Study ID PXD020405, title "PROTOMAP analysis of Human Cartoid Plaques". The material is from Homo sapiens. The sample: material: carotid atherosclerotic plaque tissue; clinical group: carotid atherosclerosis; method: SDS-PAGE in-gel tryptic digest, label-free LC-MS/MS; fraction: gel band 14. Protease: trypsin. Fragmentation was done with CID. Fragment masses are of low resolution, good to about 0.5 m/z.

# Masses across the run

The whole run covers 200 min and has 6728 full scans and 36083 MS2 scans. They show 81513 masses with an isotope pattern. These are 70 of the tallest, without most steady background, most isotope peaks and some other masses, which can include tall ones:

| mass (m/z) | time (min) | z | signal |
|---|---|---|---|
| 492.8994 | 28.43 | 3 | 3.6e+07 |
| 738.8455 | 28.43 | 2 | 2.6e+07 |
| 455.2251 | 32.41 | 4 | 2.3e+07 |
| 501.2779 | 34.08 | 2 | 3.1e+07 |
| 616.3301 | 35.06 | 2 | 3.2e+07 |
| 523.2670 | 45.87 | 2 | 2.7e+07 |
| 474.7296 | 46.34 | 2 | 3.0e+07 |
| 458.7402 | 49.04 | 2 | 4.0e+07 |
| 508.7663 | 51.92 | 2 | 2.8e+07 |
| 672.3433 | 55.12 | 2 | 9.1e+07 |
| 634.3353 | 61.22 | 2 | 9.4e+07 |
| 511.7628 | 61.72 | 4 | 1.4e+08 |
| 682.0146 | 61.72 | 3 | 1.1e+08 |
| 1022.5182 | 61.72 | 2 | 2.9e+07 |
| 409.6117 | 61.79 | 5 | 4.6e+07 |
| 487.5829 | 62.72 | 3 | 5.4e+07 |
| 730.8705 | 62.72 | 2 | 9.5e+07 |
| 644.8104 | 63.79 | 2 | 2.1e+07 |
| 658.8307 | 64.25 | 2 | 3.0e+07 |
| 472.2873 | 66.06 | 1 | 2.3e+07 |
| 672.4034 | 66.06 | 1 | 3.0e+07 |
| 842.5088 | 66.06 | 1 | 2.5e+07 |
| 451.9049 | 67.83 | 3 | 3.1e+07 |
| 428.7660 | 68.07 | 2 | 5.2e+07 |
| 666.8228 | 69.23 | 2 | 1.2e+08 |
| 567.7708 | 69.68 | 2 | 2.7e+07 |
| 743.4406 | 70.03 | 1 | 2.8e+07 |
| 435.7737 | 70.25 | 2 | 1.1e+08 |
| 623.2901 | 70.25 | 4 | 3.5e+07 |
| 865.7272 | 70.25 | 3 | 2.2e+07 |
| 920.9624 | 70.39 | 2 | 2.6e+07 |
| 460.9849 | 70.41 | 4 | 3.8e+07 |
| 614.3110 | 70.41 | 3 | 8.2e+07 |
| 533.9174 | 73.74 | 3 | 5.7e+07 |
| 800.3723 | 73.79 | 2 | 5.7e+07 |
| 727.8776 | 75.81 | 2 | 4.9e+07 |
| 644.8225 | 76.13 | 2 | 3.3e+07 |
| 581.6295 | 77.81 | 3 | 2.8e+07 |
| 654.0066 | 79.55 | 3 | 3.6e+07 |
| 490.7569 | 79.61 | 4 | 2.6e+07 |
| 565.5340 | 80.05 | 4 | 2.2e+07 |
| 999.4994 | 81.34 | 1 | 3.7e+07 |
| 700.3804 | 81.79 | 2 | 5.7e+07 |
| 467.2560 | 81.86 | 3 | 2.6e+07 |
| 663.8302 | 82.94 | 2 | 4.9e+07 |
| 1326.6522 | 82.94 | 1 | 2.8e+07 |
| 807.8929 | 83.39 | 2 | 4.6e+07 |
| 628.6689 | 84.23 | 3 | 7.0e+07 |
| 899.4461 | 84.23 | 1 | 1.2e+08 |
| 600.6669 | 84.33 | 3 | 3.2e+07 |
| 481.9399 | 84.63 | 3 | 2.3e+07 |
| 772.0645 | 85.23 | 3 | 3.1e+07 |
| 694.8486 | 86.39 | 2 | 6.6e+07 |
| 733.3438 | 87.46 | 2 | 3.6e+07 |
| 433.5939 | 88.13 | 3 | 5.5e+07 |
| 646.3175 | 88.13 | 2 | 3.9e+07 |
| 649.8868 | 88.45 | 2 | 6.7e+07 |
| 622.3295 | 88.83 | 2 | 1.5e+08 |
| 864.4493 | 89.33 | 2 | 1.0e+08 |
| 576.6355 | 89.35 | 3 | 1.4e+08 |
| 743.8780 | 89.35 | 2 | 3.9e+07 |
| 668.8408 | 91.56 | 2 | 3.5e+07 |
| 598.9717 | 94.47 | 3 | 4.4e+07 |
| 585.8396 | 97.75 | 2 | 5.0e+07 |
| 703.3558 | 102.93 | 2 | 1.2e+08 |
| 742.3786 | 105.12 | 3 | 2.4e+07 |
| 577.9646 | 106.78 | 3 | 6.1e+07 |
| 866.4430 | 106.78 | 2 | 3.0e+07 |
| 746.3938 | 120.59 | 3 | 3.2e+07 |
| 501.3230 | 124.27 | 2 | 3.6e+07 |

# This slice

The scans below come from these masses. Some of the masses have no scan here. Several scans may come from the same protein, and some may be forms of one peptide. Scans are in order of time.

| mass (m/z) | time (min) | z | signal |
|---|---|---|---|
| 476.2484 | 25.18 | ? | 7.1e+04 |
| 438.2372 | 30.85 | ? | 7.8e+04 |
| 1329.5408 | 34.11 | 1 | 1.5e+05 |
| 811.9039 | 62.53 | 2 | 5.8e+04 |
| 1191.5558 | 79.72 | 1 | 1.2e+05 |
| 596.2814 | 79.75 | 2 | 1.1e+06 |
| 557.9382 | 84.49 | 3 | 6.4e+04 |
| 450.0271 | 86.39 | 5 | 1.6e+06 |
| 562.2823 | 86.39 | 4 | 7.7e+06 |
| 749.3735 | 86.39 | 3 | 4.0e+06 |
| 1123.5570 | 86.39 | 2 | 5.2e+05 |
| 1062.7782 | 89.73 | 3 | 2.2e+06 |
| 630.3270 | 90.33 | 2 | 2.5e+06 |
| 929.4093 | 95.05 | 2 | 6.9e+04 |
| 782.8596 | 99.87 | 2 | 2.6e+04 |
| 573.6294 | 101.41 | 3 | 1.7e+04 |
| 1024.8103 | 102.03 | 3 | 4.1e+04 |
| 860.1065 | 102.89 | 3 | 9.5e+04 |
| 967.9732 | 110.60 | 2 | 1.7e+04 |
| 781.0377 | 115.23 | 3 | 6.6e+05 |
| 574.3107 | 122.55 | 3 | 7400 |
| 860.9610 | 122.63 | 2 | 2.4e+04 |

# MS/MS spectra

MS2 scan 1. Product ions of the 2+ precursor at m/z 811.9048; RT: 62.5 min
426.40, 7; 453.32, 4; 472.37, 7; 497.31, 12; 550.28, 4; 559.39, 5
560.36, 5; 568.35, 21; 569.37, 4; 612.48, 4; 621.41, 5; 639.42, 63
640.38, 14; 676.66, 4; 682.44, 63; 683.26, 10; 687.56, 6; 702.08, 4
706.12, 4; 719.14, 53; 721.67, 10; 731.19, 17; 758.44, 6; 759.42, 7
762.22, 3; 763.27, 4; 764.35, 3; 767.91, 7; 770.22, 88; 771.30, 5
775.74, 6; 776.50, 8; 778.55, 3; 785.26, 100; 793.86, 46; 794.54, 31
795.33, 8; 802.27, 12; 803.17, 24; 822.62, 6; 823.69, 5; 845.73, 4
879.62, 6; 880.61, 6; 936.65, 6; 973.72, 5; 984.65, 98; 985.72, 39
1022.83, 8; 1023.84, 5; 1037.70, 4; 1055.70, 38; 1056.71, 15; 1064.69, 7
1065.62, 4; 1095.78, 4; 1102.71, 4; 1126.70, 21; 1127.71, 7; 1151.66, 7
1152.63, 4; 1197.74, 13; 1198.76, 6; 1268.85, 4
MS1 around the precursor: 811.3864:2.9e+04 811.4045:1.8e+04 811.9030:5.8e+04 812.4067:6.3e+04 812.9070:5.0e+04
First choice: GEPAAAAAPEAGASPVEK, 0.99
Peak annotations: 426.40 -> b5, 472.37 -> y4, 497.31 -> b6, 550.28 -> b7-H2O, 559.39 -> y5, 568.35 -> b7, 569.37 -> b7 M+1, 612.48 -> y6-H2O, 621.41 -> b8-H2O, 639.42 -> b8, 640.38 -> b8 M+1, 687.56 -> y7, 719.14 -> y16++, 758.44 -> y8, 803.17 -> precursor-H2O++, 936.65 -> b11, 984.65 -> y10, 985.72 -> y10 M+1, 1037.70 -> y11-H2O, 1055.70 -> y11, 1056.71 -> y11 M+1, 1064.69 -> b13, 1065.62 -> b13 M+1, 1126.70 -> y12, 1127.71 -> y12 M+1, 1151.66 -> b14, 1152.63 -> b14 M+1, 1197.74 -> y13, 1198.76 -> y13 M+1, 1268.85 -> y14

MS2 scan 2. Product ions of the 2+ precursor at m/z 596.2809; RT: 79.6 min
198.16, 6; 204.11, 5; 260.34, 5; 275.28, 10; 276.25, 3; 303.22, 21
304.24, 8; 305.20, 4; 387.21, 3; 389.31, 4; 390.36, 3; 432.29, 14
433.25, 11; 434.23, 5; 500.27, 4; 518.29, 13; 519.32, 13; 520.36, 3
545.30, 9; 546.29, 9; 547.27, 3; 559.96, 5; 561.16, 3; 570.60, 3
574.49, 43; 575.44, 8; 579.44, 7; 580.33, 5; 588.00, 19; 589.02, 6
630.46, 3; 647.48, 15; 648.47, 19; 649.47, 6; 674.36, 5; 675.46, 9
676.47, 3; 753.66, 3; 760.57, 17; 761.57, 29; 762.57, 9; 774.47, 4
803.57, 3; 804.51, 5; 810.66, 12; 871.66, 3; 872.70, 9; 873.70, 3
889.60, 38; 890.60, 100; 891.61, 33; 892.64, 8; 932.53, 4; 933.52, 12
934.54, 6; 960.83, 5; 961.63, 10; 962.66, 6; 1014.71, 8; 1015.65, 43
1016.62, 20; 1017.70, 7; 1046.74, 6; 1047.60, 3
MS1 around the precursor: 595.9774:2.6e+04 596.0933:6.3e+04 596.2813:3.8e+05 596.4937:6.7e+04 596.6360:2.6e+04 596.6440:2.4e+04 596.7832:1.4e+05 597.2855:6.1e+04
First choice: (ac)-MEQSRSQQR, 0.98
Peak annotations: 275.28 -> a2, 303.22 -> b2 or y2, 518.29 -> y4 or b4, 761.57 -> y6 or b6, 889.60 -> y7

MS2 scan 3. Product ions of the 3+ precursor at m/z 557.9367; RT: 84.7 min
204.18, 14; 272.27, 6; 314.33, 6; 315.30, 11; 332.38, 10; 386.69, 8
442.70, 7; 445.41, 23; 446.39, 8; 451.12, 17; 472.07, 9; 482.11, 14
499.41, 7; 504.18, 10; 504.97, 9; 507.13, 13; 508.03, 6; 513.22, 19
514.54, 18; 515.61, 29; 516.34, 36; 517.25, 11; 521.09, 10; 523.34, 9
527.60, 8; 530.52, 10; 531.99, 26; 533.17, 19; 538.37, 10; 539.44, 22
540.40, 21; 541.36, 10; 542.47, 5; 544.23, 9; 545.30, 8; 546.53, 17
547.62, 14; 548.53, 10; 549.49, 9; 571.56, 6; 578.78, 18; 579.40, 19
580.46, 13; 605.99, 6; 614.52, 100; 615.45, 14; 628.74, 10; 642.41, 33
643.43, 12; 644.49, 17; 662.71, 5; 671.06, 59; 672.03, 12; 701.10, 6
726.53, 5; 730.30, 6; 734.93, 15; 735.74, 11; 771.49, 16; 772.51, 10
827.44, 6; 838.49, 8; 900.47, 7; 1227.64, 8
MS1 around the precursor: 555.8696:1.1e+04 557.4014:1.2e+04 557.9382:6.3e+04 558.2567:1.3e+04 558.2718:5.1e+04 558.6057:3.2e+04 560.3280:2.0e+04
First choice: no confident match

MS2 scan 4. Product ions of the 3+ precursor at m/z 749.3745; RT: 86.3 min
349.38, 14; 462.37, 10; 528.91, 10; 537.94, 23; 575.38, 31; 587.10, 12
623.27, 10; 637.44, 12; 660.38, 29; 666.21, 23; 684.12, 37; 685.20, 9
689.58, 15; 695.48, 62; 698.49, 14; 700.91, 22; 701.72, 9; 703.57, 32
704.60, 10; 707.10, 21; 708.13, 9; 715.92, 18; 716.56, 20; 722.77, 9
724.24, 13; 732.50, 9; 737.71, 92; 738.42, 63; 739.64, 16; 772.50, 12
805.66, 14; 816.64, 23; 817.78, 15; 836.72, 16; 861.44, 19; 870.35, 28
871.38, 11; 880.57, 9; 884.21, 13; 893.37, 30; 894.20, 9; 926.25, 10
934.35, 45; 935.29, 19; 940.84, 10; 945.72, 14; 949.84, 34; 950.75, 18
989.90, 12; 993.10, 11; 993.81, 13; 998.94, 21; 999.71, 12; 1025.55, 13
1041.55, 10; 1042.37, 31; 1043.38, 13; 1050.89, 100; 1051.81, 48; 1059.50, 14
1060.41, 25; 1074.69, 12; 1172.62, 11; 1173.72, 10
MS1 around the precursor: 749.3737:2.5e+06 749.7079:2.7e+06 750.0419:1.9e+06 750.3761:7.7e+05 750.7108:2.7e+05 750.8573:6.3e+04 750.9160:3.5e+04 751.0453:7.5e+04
First choice: NSFILQIVPC(cam)QYM(ox)LQTM(ox)K, 0.90
Peak annotations: 349.38 -> b3, 462.37 -> b4, 575.38 -> b5, 587.10 -> b10++, 703.57 -> b6, 704.60 -> b6 M+1, 715.92 -> y11++, 732.50 -> b12++, 772.50 -> y12++, 816.64 -> b7, 817.78 -> b7 M+1, 836.72 -> y13++, 893.37 -> y14++, 949.84 -> y15++, 1050.89 -> b17++, 1074.69 -> y8, 1172.62 -> b10, 1173.72 -> b10 M+1

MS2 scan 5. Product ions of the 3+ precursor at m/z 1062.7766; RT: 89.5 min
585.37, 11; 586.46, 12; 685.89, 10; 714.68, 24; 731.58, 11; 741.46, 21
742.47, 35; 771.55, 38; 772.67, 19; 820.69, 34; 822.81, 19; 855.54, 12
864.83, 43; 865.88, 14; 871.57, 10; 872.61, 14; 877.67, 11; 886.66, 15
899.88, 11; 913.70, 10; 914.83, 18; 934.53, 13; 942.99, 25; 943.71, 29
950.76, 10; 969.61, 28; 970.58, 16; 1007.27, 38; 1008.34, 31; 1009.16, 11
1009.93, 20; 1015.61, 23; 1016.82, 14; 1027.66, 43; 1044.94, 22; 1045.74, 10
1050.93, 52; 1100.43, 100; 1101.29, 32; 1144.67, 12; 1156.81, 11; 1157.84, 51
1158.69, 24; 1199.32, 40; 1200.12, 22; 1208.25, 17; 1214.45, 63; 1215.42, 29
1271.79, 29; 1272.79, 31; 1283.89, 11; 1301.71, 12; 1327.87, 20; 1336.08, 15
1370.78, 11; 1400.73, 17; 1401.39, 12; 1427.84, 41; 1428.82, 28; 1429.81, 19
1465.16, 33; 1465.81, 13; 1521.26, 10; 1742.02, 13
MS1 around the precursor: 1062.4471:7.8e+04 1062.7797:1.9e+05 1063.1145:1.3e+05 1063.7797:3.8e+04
First choice: unassigned

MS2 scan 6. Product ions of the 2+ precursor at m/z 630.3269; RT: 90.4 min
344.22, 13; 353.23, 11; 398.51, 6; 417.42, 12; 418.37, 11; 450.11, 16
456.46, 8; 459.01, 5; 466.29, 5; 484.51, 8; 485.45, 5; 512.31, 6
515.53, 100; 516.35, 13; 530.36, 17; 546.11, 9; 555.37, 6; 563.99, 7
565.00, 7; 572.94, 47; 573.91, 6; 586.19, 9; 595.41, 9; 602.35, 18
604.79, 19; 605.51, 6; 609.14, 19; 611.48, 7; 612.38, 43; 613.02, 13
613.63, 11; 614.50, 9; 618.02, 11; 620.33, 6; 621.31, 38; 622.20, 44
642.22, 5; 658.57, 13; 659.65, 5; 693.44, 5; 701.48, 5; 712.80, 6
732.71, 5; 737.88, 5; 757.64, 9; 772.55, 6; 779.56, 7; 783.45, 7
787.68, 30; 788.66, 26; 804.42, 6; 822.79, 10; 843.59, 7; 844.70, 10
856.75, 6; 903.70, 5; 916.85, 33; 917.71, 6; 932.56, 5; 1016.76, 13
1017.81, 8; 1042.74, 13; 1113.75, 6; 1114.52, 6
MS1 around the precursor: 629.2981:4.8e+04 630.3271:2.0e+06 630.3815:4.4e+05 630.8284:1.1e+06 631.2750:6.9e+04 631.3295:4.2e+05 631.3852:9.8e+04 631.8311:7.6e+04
First choice: DDLEEKLAQAK, 0.99
Peak annotations: 344.22 -> b3, 417.42 -> y4, 459.01 -> y8++, 515.53 -> y9++, 530.36 -> y5, 572.94 -> y10++, 602.35 -> b5, 621.31 -> precursor-H2O++, 658.57 -> y6, 659.65 -> y6 M+1, 787.68 -> y7, 843.59 -> b7, 916.85 -> y8, 917.71 -> y8 M+1, 1042.74 -> b9, 1113.75 -> b10

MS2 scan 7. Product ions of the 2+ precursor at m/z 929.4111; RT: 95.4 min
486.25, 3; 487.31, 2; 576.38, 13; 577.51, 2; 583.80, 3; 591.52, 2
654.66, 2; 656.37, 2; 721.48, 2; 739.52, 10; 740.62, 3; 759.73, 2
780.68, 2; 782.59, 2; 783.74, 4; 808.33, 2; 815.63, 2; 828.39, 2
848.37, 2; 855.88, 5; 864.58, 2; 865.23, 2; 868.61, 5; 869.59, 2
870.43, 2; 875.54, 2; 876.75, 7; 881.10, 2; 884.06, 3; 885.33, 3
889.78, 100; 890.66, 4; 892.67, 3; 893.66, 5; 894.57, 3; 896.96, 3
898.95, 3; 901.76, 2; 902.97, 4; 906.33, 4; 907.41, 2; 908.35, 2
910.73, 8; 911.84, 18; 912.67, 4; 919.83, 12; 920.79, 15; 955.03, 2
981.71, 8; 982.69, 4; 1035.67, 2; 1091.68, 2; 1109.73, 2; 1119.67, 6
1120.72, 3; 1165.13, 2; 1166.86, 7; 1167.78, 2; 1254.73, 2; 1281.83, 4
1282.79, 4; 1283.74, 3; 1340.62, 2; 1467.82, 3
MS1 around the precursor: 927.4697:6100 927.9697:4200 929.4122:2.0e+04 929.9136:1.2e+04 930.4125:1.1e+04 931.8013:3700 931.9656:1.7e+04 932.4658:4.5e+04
First choice: (fo)-TTC(cam)WDGKLEYPTC(cam)AK, 0.80; T(fo)TC(cam)WDGKLEYPTC(cam)AK, 0.05
The doubt is over which residue is modified.
Peak annotations under the best match: 576.38 -> y5, 739.52 -> y6, 740.62 -> y6 M+1, 865.23 -> y14++, 868.61 -> y7, 869.59 -> y7 M+1, 920.79 -> precursor-H2O++, 981.71 -> y8, 982.69 -> y8 M+1, 1119.67 -> b9, 1120.72 -> b9 M+1, 1166.86 -> y10, 1167.78 -> y10 M+1, 1254.73 -> a10, 1281.83 -> y11, 1282.79 -> b10, 1283.74 -> b10 M+1, 1467.82 -> y12

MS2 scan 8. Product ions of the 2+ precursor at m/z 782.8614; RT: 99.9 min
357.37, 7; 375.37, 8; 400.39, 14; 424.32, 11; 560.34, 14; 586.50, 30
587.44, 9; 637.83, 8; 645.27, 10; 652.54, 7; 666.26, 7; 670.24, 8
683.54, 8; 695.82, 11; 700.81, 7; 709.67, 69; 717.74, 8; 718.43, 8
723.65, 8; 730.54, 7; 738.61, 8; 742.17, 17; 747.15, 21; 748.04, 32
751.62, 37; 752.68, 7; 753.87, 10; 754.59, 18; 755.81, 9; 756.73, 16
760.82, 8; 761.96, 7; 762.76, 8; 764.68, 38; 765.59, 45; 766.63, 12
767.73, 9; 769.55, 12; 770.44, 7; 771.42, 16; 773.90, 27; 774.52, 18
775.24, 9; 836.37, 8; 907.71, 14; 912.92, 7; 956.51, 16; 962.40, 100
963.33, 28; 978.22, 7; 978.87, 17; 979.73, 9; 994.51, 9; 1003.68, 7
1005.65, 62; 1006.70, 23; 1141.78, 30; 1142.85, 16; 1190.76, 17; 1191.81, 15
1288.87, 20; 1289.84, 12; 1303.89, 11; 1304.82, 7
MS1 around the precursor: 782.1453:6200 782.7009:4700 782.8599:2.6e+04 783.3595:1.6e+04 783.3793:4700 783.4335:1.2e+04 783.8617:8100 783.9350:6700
First choice: C(pam)SLGQPHIAYFEE, 0.90
Peak annotations: 357.37 -> b3-H2O, 375.37 -> b3, 424.32 -> y3, 560.34 -> b5, 587.44 -> y4, 652.54 -> y11++, 709.67 -> b12++, 771.42 -> y6, 773.90 -> precursor-H2O++, 907.71 -> b8, 1005.65 -> y8, 1006.70 -> y8 M+1, 1141.78 -> b10, 1142.85 -> b10 M+1, 1190.76 -> y10, 1191.81 -> y10 M+1, 1288.87 -> b11, 1289.84 -> b11 M+1, 1303.89 -> y11, 1304.82 -> y11 M+1

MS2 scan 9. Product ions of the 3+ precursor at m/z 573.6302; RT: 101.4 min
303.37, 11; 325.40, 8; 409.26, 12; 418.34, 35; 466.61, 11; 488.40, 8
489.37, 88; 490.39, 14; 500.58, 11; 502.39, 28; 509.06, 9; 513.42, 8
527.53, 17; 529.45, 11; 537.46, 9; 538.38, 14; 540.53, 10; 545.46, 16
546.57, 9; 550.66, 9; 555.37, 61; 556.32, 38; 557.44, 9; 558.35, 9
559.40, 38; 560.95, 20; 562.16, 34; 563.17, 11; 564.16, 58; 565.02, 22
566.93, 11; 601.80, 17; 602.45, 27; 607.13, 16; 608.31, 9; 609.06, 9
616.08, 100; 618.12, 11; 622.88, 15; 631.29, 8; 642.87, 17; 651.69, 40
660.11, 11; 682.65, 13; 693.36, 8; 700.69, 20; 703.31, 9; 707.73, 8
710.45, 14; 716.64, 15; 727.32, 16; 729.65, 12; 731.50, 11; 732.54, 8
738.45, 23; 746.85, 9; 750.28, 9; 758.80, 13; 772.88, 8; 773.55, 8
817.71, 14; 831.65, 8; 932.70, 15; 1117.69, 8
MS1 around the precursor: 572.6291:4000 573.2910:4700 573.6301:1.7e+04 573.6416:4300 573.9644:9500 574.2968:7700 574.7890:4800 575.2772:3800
First choice: NQLVFNSVTNC(cam)LGPR, 0.80
Peak annotations: 409.26 -> y7++, 502.39 -> y9++ or b9++, 550.66 -> b10-H2O++ or y10-H2O++, 559.40 -> y10++ or b10++, 602.45 -> y5 or b5, 682.65 -> y12++, 716.64 -> y6 or b6, 772.88 -> b14++, 817.71 -> y7

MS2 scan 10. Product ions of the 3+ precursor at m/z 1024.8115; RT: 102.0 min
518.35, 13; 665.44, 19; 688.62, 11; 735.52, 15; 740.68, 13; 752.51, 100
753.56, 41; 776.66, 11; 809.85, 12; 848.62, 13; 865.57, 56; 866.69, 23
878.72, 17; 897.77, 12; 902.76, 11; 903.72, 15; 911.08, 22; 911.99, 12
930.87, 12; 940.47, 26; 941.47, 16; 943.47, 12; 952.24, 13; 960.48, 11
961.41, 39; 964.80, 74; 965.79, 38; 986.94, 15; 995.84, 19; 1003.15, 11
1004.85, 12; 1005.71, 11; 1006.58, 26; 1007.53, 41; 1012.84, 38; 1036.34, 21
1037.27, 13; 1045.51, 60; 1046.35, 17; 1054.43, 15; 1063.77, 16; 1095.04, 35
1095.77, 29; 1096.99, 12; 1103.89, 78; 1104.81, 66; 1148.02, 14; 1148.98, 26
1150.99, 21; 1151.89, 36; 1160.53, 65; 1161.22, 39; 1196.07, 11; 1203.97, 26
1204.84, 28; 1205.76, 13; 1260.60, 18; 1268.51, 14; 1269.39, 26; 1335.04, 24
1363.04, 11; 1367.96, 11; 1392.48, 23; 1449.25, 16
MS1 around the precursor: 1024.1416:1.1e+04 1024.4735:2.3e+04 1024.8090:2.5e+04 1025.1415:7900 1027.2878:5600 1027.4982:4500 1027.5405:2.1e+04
First choice: (fo)-HLNEEELGQLQTQASDTSVVLSM(ox)DNNR, 0.85
Peak annotations: 518.35 -> y4, 665.44 -> y5, 735.52 -> y6-NH3, 752.51 -> y6, 753.56 -> y6 M+1, 865.57 -> y7, 866.69 -> y7 M+1, 902.76 -> b16-H2O++, 964.80 -> y8, 965.79 -> y8 M+1, 1063.77 -> y9, 1095.77 -> b20-H2O++, 1161.22 -> b21++, 1204.84 -> b22++, 1269.39 -> b23-H2O++

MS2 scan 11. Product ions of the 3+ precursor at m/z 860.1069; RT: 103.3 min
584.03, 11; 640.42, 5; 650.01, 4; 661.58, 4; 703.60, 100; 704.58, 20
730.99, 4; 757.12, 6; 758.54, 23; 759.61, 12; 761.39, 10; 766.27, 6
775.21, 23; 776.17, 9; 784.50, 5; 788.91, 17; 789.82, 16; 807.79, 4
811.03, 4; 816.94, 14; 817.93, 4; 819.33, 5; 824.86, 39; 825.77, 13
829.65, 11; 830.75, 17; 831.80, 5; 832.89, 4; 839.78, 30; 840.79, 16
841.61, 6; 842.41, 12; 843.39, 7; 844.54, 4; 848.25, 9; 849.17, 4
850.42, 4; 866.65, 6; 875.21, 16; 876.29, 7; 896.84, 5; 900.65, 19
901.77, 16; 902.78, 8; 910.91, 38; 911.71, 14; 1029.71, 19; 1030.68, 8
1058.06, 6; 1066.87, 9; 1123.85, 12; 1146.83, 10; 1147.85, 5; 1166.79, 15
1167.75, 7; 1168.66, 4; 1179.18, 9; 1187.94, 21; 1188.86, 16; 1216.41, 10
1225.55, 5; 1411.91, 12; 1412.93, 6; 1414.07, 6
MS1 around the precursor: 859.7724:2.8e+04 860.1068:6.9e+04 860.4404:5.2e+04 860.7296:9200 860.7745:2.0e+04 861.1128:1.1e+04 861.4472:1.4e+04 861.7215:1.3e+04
First choice: ERPQ(deam)PVQAFSSALHEAAPSQLEGK, 0.40; ERPQPVQ(deam)AFSSALHEAAPSQLEGK, 0.35; ERPQPVQAFSSALHEAAPSQLEGK via the M+1 peak, 0.15
Peak annotations under the best match: 661.58 -> y6, 758.54 -> y7, 759.61 -> y7 M+1, 829.65 -> y8, 839.78 -> b15++, 900.65 -> y9, 910.91 -> b17++, 1029.71 -> y10, 1030.68 -> y10 M+1, 1123.85 -> b21++ or b10-H2O, 1166.79 -> y11, 1167.75 -> y11 M+1, 1179.18 -> b22-H2O++, 1225.55 -> y23++

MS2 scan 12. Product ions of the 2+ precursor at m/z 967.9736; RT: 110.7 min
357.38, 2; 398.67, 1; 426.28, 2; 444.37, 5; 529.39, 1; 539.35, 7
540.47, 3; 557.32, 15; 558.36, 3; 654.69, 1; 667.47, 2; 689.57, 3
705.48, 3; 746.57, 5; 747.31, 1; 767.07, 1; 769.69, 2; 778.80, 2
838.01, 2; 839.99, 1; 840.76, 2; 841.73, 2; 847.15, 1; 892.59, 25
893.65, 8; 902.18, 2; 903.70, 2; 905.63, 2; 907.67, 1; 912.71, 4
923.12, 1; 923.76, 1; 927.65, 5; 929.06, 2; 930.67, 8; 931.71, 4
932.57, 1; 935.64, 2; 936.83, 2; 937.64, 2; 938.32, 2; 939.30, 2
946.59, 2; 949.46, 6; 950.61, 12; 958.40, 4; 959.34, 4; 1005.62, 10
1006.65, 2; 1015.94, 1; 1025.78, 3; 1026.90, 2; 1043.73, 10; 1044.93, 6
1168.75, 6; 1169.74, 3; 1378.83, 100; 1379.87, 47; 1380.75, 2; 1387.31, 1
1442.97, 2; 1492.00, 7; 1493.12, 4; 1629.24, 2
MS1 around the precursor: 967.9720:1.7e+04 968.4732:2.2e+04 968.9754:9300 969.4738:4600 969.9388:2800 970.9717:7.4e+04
First choice: AGDTVIPLYIPQC(pam)GEC(cam)K, 0.85
Peak annotations: 426.28 -> b5-H2O, 444.37 -> b5, 539.35 -> b6-H2O, 557.32 -> b6, 558.36 -> b6 M+1, 746.57 -> y12++, 892.59 -> y7, 893.65 -> y7 M+1, 912.71 -> b9-H2O, 930.67 -> b9, 931.71 -> b9 M+1, 1005.62 -> y8, 1006.65 -> y8 M+1, 1025.78 -> b10-H2O, 1026.90 -> b10-H2O M+1, 1043.73 -> b10, 1044.93 -> b10 M+1, 1168.75 -> y9, 1169.74 -> y9 M+1, 1378.83 -> y11, 1379.87 -> y11 M+1, 1492.00 -> y12, 1493.12 -> y12 M+1

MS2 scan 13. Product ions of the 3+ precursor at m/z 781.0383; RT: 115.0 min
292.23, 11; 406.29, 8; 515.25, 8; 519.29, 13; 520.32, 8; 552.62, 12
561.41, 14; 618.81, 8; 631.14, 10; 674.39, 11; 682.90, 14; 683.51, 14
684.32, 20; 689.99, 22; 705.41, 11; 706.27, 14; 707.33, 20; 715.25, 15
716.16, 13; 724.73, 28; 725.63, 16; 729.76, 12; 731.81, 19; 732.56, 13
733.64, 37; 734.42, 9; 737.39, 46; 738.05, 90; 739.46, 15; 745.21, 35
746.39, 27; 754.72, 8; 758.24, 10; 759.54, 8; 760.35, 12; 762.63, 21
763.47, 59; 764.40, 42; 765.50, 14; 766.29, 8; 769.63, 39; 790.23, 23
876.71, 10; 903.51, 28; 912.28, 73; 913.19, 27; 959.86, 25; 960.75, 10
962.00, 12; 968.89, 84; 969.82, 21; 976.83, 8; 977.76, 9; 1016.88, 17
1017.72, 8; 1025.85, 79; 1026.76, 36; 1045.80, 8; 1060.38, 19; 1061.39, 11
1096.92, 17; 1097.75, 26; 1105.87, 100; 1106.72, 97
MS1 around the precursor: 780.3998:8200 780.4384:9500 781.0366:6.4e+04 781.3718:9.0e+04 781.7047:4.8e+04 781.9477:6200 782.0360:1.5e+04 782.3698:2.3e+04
First choice: EENVGLHQTLDQTLN(deam)ELNC(cam)I, 0.65; EEN(deam)VGLHQTLDQTLNELNC(cam)I, 0.15
The doubt is over which residue is modified.
Peak annotations under the best match: 292.23 -> y2, 406.29 -> y3, 519.29 -> y4, 561.41 -> b10++, 618.81 -> b11++, 682.90 -> b12++, 733.64 -> b13++, 763.47 -> y6, 790.23 -> b14++, 912.28 -> b16++, 968.89 -> b17++, 1025.85 -> b18++, 1105.87 -> b19++

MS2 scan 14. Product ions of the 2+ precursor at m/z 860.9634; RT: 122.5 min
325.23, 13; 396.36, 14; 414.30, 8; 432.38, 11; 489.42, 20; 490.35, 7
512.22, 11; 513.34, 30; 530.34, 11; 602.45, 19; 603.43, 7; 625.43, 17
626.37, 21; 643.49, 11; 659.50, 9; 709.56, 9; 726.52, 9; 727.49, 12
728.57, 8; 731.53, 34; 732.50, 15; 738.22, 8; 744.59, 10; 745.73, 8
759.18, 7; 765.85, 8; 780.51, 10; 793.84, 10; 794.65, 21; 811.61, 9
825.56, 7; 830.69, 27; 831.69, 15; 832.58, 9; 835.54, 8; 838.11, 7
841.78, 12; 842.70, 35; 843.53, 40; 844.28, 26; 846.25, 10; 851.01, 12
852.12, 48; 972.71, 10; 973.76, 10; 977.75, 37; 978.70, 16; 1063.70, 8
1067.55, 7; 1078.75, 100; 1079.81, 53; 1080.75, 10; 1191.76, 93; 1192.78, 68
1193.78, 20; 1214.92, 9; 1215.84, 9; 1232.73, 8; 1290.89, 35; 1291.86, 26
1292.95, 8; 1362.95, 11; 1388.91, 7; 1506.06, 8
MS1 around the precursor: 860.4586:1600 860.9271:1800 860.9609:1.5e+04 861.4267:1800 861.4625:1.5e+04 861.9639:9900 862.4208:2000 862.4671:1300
First choice: QSGSAVITFVEIGVADK, 0.99
Peak annotations: 414.30 -> b5-NH3, 432.38 -> y4, 489.42 -> y5, 490.35 -> y5 M+1, 513.34 -> b6-NH3, 530.34 -> b6, 602.45 -> y6, 603.43 -> y6 M+1, 625.43 -> b7-H2O, 626.37 -> b7-NH3, 643.49 -> b7, 726.52 -> b8-H2O, 727.49 -> b8-NH3, 728.57 -> b8-NH3 M+1, 731.53 -> y7, 732.50 -> y7 M+1, 744.59 -> b8, 830.69 -> y8, 831.69 -> y8 M+1, 852.12 -> precursor-H2O++, 972.71 -> b10-H2O, 977.75 -> y9, 978.70 -> y9 M+1, 1078.75 -> y10, 1079.81 -> y10 M+1, 1191.76 -> y11, 1192.78 -> y11 M+1, 1215.84 -> b12-NH3, 1232.73 -> b12, 1290.89 -> y12, 1291.86 -> y12 M+1, 1388.91 -> b14, 1506.06 -> y15

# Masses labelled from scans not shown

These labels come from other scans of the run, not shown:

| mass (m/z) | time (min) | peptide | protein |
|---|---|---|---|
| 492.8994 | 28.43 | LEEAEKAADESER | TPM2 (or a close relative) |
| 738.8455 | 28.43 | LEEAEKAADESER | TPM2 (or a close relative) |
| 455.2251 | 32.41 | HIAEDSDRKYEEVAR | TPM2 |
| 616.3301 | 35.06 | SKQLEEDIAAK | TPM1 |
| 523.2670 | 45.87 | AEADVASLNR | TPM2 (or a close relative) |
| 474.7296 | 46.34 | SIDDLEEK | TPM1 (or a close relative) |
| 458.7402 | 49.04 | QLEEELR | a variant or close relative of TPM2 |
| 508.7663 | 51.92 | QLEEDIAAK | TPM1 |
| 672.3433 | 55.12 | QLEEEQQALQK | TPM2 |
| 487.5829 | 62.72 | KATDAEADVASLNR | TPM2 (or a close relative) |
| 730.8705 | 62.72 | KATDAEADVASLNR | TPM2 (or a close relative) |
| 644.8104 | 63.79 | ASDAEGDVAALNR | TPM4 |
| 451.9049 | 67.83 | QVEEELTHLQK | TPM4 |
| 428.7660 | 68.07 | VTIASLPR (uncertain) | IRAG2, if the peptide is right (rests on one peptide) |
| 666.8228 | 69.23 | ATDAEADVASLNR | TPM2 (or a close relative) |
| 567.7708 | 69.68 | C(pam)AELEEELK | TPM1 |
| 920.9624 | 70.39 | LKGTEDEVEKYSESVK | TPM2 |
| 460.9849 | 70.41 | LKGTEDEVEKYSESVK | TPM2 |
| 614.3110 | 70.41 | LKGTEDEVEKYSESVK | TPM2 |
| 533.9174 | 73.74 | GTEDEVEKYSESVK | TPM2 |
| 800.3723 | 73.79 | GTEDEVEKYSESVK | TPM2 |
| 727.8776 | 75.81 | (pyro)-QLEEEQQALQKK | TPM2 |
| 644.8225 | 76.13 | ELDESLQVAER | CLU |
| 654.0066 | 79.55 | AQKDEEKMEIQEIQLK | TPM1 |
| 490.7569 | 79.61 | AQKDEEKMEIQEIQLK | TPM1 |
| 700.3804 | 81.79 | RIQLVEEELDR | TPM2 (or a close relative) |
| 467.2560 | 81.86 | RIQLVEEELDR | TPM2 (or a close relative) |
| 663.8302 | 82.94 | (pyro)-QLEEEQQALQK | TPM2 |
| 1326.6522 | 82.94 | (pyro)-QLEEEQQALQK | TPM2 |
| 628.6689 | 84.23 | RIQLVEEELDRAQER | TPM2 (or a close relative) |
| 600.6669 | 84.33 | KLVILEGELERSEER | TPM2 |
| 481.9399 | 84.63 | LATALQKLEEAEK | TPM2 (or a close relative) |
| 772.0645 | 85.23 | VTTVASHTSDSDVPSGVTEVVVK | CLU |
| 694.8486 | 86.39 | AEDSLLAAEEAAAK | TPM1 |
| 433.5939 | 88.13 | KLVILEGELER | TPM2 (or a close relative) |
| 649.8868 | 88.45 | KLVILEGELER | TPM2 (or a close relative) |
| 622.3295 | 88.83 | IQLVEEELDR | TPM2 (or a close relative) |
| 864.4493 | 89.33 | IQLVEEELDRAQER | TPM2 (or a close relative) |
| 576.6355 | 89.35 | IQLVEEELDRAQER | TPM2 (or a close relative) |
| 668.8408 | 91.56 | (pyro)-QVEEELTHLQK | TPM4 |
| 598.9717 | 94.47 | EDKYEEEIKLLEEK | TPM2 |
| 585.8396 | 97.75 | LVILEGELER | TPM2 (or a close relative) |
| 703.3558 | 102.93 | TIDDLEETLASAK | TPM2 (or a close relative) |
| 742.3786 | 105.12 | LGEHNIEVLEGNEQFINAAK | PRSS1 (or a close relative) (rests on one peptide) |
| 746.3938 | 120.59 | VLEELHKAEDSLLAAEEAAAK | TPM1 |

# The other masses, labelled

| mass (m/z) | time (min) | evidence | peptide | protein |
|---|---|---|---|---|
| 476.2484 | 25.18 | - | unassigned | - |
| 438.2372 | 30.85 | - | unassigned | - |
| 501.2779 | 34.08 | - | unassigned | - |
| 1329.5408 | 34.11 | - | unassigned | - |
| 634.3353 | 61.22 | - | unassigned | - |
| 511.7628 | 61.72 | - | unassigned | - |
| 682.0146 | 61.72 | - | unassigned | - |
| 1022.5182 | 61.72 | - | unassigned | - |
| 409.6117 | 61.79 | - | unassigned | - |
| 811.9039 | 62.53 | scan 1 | GEPAAAAAPEAGASPVEK | MARCKS |
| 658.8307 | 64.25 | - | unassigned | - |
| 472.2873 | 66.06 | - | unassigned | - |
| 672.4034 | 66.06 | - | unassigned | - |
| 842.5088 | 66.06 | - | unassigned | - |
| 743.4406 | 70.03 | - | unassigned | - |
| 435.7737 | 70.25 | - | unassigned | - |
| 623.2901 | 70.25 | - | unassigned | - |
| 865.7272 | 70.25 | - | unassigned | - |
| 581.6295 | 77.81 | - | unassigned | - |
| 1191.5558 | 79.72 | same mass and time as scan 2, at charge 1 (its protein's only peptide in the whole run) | (ac)-MEQSRSQQR | CLCN1 (rests on one peptide) |
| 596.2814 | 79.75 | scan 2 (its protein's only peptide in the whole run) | (ac)-MEQSRSQQR | CLCN1 (rests on one peptide) |
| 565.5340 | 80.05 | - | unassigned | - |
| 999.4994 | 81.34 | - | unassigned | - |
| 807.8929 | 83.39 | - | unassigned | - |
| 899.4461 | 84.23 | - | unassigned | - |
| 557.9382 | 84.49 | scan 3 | unassigned | - |
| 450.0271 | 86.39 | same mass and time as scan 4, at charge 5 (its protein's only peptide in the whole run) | NSFILQIVPC(cam)QYM(ox)LQTM(ox)K | MED13L (rests on one peptide) |
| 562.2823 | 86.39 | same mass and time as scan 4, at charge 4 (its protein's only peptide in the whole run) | NSFILQIVPC(cam)QYM(ox)LQTM(ox)K | MED13L (rests on one peptide) |
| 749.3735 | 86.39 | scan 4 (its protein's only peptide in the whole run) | NSFILQIVPC(cam)QYM(ox)LQTM(ox)K | MED13L (rests on one peptide) |
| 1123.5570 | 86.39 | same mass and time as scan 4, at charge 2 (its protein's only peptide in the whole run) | NSFILQIVPC(cam)QYM(ox)LQTM(ox)K | MED13L (rests on one peptide) |
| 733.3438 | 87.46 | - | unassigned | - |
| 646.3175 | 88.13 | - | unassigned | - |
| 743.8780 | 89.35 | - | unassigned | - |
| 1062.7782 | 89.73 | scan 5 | unassigned | - |
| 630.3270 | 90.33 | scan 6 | DDLEEKLAQAK | TPM4 (or a close relative) |
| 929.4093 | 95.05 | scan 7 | (fo)-TTC(cam)WDGKLEYPTC(cam)AK (site uncertain) | CFHR1 (or a close relative) |
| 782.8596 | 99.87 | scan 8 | C(pam)SLGQPHIAYFEE | NMI |
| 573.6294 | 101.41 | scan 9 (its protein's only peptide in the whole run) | NQLVFNSVTNC(cam)LGPR (uncertain) | ITSN1, if the peptide is right (rests on one peptide) |
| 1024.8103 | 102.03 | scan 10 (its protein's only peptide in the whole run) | (fo)-HLNEEELGQLQTQASDTSVVLSM(ox)DNNR | KRT78 (or a close relative), a contaminant (rests on one peptide) |
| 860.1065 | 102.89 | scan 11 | ERPQ(deam)PVQAFSSALHEAAPSQLEGK (modification uncertain) | C1orf198 |
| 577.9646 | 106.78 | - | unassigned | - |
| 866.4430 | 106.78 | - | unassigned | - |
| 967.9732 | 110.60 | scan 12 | AGDTVIPLYIPQC(pam)GEC(cam)K | ADH5 |
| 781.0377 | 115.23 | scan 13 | EENVGLHQTLDQTLN(deam)ELNC(cam)I (uncertain) | TPM4 (or a close relative), if the peptide is right |
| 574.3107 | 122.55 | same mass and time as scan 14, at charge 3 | QSGSAVITFVEIGVADK | NMI |
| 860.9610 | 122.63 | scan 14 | QSGSAVITFVEIGVADK | NMI |
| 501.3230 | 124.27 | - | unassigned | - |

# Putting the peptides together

- Scans 8 and 14: 2 peptides of N-myc-interactor (NMI, Q13287). These scans cover residues 199-215 and 295-307 of its 307 residues.